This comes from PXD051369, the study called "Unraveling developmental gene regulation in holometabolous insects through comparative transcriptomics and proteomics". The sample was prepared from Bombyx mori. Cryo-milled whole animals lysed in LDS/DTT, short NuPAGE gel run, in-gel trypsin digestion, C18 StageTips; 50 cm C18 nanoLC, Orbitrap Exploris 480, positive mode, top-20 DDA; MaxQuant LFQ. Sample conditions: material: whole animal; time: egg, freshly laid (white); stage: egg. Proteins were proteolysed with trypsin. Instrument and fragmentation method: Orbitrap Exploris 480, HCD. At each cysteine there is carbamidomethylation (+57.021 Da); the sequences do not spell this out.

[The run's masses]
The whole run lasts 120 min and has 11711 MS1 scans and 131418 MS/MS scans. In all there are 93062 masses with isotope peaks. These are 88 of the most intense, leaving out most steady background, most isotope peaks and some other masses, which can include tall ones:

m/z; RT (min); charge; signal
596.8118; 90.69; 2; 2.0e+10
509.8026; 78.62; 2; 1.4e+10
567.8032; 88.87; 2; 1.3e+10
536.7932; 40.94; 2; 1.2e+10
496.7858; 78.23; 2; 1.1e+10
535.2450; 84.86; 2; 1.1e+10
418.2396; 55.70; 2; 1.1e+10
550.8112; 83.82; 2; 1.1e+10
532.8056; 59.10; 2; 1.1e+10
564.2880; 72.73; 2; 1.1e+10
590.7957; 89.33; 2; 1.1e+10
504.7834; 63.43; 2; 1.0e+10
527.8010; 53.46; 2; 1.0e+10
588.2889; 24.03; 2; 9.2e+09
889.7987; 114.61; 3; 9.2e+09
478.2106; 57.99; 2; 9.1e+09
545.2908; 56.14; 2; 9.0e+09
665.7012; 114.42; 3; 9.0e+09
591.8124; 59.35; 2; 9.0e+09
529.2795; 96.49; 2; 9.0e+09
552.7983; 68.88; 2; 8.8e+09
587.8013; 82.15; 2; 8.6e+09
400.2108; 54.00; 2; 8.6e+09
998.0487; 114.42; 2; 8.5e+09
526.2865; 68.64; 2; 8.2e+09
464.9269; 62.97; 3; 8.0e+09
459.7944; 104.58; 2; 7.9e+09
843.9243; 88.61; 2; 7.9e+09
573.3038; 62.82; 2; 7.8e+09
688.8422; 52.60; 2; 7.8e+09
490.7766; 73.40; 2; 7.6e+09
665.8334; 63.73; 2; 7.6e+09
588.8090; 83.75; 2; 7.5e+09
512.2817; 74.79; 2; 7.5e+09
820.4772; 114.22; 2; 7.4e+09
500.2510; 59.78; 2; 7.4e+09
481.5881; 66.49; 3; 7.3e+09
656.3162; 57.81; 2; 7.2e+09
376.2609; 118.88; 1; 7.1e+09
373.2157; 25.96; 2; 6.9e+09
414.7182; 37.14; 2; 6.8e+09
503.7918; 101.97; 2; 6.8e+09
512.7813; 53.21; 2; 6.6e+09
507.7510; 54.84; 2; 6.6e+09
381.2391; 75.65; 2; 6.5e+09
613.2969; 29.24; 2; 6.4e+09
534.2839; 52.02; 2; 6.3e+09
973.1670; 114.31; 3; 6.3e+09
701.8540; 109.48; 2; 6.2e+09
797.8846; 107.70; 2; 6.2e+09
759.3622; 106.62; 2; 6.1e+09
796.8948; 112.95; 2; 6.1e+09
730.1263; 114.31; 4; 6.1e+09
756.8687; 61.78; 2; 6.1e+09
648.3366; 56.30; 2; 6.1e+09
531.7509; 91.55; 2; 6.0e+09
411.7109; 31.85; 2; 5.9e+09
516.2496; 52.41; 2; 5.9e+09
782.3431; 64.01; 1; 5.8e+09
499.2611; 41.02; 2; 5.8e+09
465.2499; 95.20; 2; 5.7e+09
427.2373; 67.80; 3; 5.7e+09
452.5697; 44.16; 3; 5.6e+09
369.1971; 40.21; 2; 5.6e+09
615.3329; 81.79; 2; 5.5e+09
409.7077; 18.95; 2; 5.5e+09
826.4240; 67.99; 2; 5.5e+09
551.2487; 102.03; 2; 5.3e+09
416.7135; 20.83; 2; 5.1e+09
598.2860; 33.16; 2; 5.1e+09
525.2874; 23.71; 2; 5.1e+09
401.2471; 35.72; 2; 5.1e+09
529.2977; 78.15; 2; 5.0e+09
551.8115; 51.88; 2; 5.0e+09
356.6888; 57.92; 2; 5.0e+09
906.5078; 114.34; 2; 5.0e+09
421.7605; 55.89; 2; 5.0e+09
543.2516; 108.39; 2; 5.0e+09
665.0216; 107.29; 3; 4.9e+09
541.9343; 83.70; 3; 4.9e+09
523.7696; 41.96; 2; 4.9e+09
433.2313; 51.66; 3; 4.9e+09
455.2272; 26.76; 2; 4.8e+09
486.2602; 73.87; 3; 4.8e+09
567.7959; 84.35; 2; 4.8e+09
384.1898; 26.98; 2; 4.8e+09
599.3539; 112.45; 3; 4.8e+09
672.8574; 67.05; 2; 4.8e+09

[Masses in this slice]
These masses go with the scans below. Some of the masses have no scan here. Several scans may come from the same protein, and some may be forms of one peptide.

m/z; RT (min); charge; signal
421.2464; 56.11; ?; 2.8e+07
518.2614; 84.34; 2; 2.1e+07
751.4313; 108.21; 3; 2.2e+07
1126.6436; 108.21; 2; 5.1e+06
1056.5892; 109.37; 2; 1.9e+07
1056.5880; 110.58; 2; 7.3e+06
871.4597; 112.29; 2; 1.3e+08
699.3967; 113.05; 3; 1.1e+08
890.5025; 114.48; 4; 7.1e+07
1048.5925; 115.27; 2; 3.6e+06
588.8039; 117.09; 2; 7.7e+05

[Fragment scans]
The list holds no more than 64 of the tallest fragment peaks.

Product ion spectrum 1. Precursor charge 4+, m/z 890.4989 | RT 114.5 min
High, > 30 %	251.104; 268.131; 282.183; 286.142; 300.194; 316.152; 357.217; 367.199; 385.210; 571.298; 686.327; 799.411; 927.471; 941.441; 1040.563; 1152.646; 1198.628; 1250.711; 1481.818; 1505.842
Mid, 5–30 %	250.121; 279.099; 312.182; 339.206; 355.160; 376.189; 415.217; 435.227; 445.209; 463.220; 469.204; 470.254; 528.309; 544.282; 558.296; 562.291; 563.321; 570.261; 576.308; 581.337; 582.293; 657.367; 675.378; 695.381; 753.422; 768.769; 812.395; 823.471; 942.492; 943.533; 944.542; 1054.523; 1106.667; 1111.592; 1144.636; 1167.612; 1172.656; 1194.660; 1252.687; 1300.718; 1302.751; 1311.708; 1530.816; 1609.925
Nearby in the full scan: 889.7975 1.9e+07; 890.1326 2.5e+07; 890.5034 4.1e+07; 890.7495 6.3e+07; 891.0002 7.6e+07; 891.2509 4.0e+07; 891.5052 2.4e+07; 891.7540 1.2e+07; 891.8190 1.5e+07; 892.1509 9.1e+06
Fragment matches: 312.18 [y(2)], 470.25 [y(4)], 571.30 [y(5)], 686.33 [y(6)], 799.41 [y(7)], 927.47 [y(8)], 1040.56 [y(9)], 1111.59 [y(10)], 1198.63 [y(11)], 1311.71 [y(12)], 1481.82 [y(14)], 1609.93 [y(15)], 1152.65 [y(21)(2+)], 768.77 [y(21)(3+)], 1250.71 [y(23)(2+)], 300.19 [b(3)], 528.31 [b(5)], 675.38 [b(6)], 282.18 [b(3)-H2O], 657.37 [b(6)-H2O], 942.49 [b(9)-H2O], 1172.66 [b(22)-NH3(2+)], 268.13 [int PTS-H2O], 286.14 [int PTS], 316.15 [int SLD], 376.19 [int LDF], 385.21 [int PTSV], 463.22 [int SLDF], 581.34 [int PTSVPV], 582.29 [int PQENL], 695.38 [int PQENLI]
Candidate: IVSLDFPTSVPVPQENLIKGLISALQLDTSAHR, probability 99%

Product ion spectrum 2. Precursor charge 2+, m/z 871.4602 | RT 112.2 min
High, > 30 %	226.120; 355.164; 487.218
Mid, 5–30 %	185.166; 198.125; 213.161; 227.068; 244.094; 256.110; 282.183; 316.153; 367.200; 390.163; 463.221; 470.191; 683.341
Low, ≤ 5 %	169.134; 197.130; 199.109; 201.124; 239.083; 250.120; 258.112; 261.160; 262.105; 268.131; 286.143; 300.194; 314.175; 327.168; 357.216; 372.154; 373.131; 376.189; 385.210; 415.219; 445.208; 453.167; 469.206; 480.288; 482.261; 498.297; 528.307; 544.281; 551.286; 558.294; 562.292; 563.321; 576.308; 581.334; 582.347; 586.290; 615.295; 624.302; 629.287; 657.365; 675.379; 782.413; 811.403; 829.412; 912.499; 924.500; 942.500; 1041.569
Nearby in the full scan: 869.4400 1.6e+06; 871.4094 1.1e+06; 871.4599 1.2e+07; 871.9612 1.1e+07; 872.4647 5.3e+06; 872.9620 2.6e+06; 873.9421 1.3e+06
Compared with scan 1, the neutral mass is about 1817.06 Da lighter. Recurring here: scan 1's b(3), b(5) and b(6).
Fragment matches: 262.11 [y(2)], 390.16 [y(3)], 487.22 [y(4)], 586.29 [y(5)], 683.34 [y(6)], 782.41 [y(7)], 213.16 [b(2)], 300.19 [b(3)], 528.31 [b(5)], 675.38 [b(6)], 244.09 [y(2)-H2O], 372.15 [y(3)-H2O], 469.21 [y(4)-H2O], 470.19 [y(4)-NH3], 282.18 [b(3)-H2O], 657.37 [b(6)-H2O], 942.50 [b(9)-H2O], 1041.57 [b(10)-H2O], 185.17 [a(2)], 169.13 [int VP-CO], 197.13 [int VP], 198.13 [int PQ-CO], 199.11 [int PT], 201.12 [int SL], 226.12 [int PQ], 258.11 [int QE], 268.13 [int PTS-H2O], 286.14 [int PTS], 316.15 [int SLD], 355.16 [int PQE], 376.19 [int LDF], 385.21 [int PTSV], 415.22 [int VSLD], 463.22 [int SLDF], 482.26 [int PTSVP], 551.29 [int PVPQE], 581.33 [int PTSVPV]
Candidate: IVSLDFPTSVPVPQEN, probability 99%

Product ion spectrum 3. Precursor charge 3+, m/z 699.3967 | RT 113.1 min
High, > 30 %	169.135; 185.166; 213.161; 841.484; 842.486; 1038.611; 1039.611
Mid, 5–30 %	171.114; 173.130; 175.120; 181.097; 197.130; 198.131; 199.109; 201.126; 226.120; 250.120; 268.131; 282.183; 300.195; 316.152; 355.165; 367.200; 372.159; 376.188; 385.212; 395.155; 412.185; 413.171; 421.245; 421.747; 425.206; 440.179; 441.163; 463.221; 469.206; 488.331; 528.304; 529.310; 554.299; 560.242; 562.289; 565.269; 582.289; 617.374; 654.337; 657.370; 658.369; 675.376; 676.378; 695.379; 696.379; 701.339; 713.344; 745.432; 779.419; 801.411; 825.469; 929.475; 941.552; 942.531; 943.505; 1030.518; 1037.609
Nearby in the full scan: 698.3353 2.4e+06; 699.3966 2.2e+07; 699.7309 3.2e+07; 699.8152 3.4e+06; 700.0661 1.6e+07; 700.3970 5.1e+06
Against scan 2, the neutral mass is about 354.26 Da heavier. Shared peaks include that scan's b(2), b(3), b(5) and b(6). Shifted by that mass: scan 2's y(4) to 841.48 (y(7) here), y(6) to 1037.61 (y(9) here).
Fragment matches: 841.48 [y(7)], 421.25 [y(7)(2+)], 1037.61 [y(9)], 942.53 [y(17)(2+)], 213.16 [b(2)], 300.20 [b(3)], 528.30 [b(5)], 675.38 [b(6)], 282.18 [b(3)-H2O], 657.37 [b(6)-H2O], 185.17 [a(2)], 316.15 [int SLD], 355.17 [int PQE], 376.19 [int LDF], 385.21 [int PTSV], 463.22 [int SLDF], 469.21 [int PQEN], 582.29 [int PQENL], 695.38 [int PQENLI]
Candidate: IVSLDFPTSVPVPQENLIK, probability 90%

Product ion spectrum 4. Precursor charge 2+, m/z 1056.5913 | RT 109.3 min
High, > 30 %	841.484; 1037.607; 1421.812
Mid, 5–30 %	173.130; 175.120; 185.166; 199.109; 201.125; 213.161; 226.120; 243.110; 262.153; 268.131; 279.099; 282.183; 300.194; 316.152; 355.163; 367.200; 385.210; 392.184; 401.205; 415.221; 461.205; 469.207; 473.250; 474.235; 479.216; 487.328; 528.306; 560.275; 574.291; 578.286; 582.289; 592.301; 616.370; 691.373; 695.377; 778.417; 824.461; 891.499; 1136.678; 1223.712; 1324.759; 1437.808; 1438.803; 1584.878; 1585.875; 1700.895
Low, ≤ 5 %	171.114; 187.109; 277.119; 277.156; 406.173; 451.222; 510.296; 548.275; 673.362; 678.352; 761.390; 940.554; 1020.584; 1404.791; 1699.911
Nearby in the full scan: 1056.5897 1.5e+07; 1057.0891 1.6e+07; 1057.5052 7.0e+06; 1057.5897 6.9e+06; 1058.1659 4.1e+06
Fragment matches: -
Candidate: no confident match

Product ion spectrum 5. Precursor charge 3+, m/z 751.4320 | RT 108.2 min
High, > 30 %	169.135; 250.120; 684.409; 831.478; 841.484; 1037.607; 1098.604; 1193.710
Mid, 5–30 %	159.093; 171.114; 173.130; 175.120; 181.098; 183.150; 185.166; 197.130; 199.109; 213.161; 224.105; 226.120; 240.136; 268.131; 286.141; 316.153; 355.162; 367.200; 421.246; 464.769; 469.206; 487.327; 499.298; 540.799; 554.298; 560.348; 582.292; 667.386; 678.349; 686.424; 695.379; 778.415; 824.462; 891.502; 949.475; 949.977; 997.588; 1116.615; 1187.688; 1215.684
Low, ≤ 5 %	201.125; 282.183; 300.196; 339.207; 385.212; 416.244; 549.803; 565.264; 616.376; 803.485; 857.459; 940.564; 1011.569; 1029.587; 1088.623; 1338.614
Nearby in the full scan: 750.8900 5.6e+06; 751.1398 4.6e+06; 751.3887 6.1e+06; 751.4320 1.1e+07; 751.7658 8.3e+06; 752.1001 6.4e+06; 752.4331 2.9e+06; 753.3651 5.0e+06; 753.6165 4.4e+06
Relative to scan 3, the neutral mass is about 156.11 Da heavier. The peaks in common include that scan's y(7), y(7)(2+) and y(9). Moved by the same mass: that scan's b(5) to 684.41 (b(6) here), b(6) to 831.48 (b(7) here).
Fragment matches: 487.33 [y(4)], 616.38 [y(5)], 841.48 [y(7)], 421.25 [y(7)(2+)], 1037.61 [y(9)], 684.41 [b(6)], 831.48 [b(7)], 416.24 [b(7)(2+)], 464.77 [b(8)(2+)], 1029.59 [b(9)], 1116.62 [b(10)], 1215.68 [b(11)], 824.46 [y(7)-NH3], 667.39 [b(6)-NH3], 1011.57 [b(9)-H2O], 1098.60 [b(10)-H2O], 549.80 [b(10)-H2O(2+)], 803.49 [a(7)], 1088.62 [a(10)], 1187.69 [a(11)], 169.14 [int VP-CO], 171.11 [int PT-CO], 173.13 [int SL-CO], 181.10 [int PT-H2O], 185.17 [int IV-CO], 197.13 [int VP], 199.11 [int PT], 201.13 [int SL], 213.16 [int IV], 226.12 [int PQ], 268.13 [int PTS-H2O], 282.18 [int IVS-H2O], 286.14 [int PTS], 300.20 [int IVS], 316.15 [int SLD], 355.16 [int PQE], 385.21 [int PTSV], 469.21 [int PQEN], 582.29 [int PQENL], 695.38 [int PQENLI]
Candidate: RIVSLDFPTSVPVPQENLIK, probability 99%

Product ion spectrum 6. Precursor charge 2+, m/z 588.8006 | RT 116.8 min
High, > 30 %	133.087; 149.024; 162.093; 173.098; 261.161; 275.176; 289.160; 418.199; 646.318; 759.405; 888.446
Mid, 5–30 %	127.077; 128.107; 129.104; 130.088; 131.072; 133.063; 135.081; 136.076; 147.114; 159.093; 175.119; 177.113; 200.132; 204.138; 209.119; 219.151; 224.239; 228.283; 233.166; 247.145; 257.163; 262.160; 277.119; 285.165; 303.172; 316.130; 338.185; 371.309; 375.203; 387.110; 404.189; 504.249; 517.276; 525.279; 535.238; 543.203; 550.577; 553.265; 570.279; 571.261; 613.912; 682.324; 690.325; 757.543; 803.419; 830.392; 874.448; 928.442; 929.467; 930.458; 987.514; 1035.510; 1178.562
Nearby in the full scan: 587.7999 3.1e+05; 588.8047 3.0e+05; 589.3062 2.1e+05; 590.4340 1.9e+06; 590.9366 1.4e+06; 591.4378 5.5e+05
Fragment matches: 175.12 [y(1)], 404.19 [y(4)], 517.28 [y(5)], 646.32 [y(6)], 759.41 [y(7)], 1035.51 [y(9)], 289.16 [b(2)], 418.20 [b(3)], 888.45 [b(7)], 261.16 [a(2)]
Candidate: [+42.0106]-VFEIEIDGGR, probability 90%

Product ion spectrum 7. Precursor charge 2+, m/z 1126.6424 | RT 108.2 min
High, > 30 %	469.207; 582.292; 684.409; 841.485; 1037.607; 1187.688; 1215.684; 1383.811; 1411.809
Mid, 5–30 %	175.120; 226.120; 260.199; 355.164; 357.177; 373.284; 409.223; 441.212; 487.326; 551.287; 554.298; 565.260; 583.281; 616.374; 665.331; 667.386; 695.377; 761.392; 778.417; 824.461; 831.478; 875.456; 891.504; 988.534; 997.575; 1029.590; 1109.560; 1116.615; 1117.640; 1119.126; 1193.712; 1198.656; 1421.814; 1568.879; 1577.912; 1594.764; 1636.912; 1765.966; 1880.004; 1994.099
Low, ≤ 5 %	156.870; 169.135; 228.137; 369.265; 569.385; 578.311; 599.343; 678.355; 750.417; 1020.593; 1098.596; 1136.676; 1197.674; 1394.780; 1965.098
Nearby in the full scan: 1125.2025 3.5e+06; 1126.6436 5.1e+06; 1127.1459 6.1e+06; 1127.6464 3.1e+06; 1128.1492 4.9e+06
The same neutral mass as scan 5, in a different charge state and at about the same time. The peaks in common include scan 5's b(7), b(9), b(10), b(11), y(4), y(5), y(7) and y(9).
Fragment matches: 260.20 [y(2)], 373.28 [y(3)], 487.33 [y(4)], 616.37 [y(5)], 841.49 [y(7)], 1037.61 [y(9)], 1136.68 [y(10)], 1421.81 [y(13)], 1568.88 [y(14)], 369.27 [b(3)], 569.39 [b(5)], 684.41 [b(6)], 831.48 [b(7)], 1029.59 [b(9)], 1116.62 [b(10)], 1215.68 [b(11)], 1411.81 [b(13)], 1636.91 [b(15)], 1765.97 [b(16)], 1880.00 [b(17)], 599.34 [y(5)-NH3], 824.46 [y(7)-NH3], 1965.10 [y(18)-H2O], 667.39 [b(6)-NH3], 1098.60 [b(10)-H2O], 1197.67 [b(11)-H2O], 1198.66 [b(11)-NH3], 1394.78 [b(13)-NH3], 988.53 [b(18)-NH3(2+)], 1187.69 [a(11)], 1383.81 [a(13)], 1117.64 [parent-H2O(2+)], 226.12 [int PQ], 228.14 [int NL], 355.16 [int PQE], 357.18 [int ENL], 469.21 [int PQEN], 551.29 [int PVPQE], 582.29 [int PQENL], 665.33 [int PVPQEN], 695.38 [int PQENLI]
Candidate: RIVSLDFPTSVPVPQENLIK, probability 99%

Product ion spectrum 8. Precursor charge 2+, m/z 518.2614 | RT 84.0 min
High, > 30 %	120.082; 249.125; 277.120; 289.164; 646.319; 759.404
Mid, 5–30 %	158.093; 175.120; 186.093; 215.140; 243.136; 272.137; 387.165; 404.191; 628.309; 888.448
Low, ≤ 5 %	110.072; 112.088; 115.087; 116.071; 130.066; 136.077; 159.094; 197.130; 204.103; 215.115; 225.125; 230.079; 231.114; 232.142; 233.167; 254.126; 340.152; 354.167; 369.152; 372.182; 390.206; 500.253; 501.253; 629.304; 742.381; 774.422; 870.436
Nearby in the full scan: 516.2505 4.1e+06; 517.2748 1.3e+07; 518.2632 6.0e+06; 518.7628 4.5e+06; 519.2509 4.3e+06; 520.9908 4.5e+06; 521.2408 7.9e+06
Against scan 6, this peptide measures about 141.08 Da lighter. Shared peaks include that scan's y(1), y(4), y(6) and y(7). Moved by the same mass: scan 6's b(3) to 277.12 (b(2) here).
Fragment matches: 175.12 [y(1)], 232.14 [y(2)], 289.16 [y(3)], 404.19 [y(4)], 646.32 [y(6)], 759.40 [y(7)], 888.45 [y(8)], 277.12 [b(2)], 390.21 [b(3)], 158.09 [y(1)-NH3], 215.12 [y(2)-NH3], 272.14 [y(3)-NH3], 387.17 [y(4)-NH3], 500.25 [y(5)-NH3], 628.31 [y(6)-H2O], 742.38 [y(7)-NH3], 870.44 [y(8)-H2O], 249.13 [a(2)], 215.14 [int EI-CO], 225.13 [int EI-H2O], 230.08 [int DGG], 243.14 [int EI], 354.17 [int EIE-H2O], 372.18 [int EIE], 112.09 [imm. R-NH3], 120.08 [imm. F]
Candidate: FEIEIDGGR, probability 99%

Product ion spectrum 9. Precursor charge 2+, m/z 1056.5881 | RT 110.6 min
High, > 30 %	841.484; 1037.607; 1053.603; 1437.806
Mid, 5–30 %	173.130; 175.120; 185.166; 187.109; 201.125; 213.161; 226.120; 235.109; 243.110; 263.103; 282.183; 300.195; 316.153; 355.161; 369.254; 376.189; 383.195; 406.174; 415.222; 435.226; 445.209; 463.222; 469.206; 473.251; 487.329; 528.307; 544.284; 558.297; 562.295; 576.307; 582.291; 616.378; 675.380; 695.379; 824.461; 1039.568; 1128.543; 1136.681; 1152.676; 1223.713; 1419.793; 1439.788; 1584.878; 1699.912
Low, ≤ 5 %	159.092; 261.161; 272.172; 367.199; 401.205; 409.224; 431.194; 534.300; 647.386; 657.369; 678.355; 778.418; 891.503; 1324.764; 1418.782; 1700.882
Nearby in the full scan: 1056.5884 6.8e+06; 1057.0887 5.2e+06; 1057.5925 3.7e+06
Compared with scan 3, the neutral mass is about 15.99 Da heavier. Shared peaks include that scan's b(2), b(3), b(5), b(6), y(7) and y(9).
Fragment matches: 487.33 [y(4)], 616.38 [y(5)], 841.48 [y(7)], 1037.61 [y(9)], 1136.68 [y(10)], 1223.71 [y(11)], 1324.76 [y(12)], 1437.81 [y(13)], 1584.88 [y(14)], 1699.91 [y(15)], 213.16 [b(2)], 300.20 [b(3)], 528.31 [b(5)], 675.38 [b(6)], 824.46 [y(7)-NH3], 1419.79 [y(13)-H2O], 282.18 [b(3)-H2O], 657.37 [b(6)-H2O], 185.17 [a(2)], 647.39 [a(6)], 173.13 [int SL-CO], 187.11 [int VS], 201.13 [int SL], 226.12 [int PQ], 235.11 [int DF-CO], 263.10 [int DF], 316.15 [int SLD], 376.19 [int LDF], 401.21 [int P[+15.9949]TSV], 415.22 [int VSLD], 463.22 [int SLDF], 469.21 [int PQEN], 582.29 [int PQENL], 695.38 [int PQENLI]
Candidate: IVSLDFP[+15.9949]TSVPVPQENLIK, probability 75%

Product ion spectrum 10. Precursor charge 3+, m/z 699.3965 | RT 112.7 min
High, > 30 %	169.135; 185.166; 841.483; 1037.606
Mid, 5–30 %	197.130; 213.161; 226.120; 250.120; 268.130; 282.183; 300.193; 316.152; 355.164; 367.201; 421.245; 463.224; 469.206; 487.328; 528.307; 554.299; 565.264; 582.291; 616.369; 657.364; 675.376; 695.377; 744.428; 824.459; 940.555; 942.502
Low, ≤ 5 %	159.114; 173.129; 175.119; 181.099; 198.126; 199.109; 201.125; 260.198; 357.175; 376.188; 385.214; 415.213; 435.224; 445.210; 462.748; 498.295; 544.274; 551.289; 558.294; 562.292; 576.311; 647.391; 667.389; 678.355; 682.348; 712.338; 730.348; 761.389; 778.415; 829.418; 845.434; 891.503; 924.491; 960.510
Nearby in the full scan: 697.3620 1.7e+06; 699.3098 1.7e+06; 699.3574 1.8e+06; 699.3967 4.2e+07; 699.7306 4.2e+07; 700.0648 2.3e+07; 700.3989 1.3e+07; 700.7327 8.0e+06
Same precursor as scan 3 and at about the same time. Shared peaks include scan 3's b(2), b(3), b(5), b(6), y(7), y(7)(2+) and y(9).
Fragment matches: 260.20 [y(2)], 487.33 [y(4)], 616.37 [y(5)], 744.43 [y(6)], 841.48 [y(7)], 421.25 [y(7)(2+)], 940.56 [y(8)], 1037.61 [y(9)], 213.16 [b(2)], 300.19 [b(3)], 528.31 [b(5)], 675.38 [b(6)], 960.51 [b(9)], 824.46 [y(7)-NH3], 282.18 [b(3)-H2O], 657.36 [b(6)-H2O], 185.17 [a(2)], 169.14 [int VP-CO], 173.13 [int SL-CO], 181.10 [int PT-H2O], 197.13 [int VP], 198.13 [int PQ-CO], 199.11 [int PT], 201.13 [int SL], 226.12 [int PQ], 316.15 [int SLD], 355.16 [int PQE], 376.19 [int LDF], 463.22 [int SLDF], 469.21 [int PQEN], 551.29 [int PVPQE], 582.29 [int PQENL], 695.38 [int PQENLI]
Candidate: IVSLDFPTSVPVPQENLIK, probability 99%

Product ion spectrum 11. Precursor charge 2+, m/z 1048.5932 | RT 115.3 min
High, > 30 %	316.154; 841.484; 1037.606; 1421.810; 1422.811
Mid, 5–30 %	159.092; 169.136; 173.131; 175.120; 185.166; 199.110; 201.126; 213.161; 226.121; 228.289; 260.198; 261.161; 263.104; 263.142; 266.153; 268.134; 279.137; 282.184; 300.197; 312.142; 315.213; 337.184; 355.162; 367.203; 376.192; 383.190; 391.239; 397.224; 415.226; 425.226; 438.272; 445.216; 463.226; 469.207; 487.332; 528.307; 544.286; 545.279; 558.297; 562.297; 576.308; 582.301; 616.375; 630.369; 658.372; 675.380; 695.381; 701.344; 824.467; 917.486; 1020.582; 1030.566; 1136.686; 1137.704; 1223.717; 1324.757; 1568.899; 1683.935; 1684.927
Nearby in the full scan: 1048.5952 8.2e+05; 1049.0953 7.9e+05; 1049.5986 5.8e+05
Same neutral mass as scan 3, at another charge, but 2 min later. Recurring here: that scan's b(2), b(3), b(5), b(6), y(7) and y(9).
Fragment matches: 260.20 [y(2)], 487.33 [y(4)], 616.38 [y(5)], 841.48 [y(7)], 1037.61 [y(9)], 1136.69 [y(10)], 1223.72 [y(11)], 1324.76 [y(12)], 1421.81 [y(13)], 1568.90 [y(14)], 1683.94 [y(15)], 213.16 [b(2)], 300.20 [b(3)], 528.31 [b(5)], 675.38 [b(6)], 824.47 [y(7)-NH3], 1020.58 [y(9)-NH3], 282.18 [b(3)-H2O], 185.17 [a(2)], 173.13 [int SL-CO], 199.11 [int PT], 201.13 [int SL], 226.12 [int PQ], 263.10 [int DF], 316.15 [int SLD], 355.16 [int PQE], 376.19 [int LDF], 415.23 [int VSLD], 463.23 [int SLDF], 469.21 [int PQEN], 695.38 [int PQENLI], 1422.81 [y(13) iso1], 1684.93 [y(15) iso1]
Candidate: IVSLDFPTSVPVPQENLIK, probability 99%

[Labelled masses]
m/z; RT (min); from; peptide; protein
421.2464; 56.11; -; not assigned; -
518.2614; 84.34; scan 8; FEIEIDGGR; VG
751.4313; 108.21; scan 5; RIVSLDFPTSVPVPQENLIK; VG
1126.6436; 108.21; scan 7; RIVSLDFPTSVPVPQENLIK; VG
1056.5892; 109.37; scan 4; not assigned; -
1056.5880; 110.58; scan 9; IVSLDFP[+15.9949]TSVPVPQENLIK (uncertain); VG, if the peptide is right
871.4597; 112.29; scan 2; IVSLDFPTSVPVPQEN; VG
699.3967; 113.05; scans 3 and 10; IVSLDFPTSVPVPQENLIK; VG
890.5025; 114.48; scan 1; IVSLDFPTSVPVPQENLIKGLISALQLDTSAHR; VG
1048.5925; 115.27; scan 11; IVSLDFPTSVPVPQENLIK; VG
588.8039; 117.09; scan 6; [+42.0106]-VFEIEIDGGR; VG

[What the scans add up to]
- Scans 1, 2, 3, 5, 6, 7, 8, 10 and 11: 6 peptides of Vitellogenin (VG, Q27309). These scans cover residues 113-155 of its 1782 residues. Scan 9 may belong here too.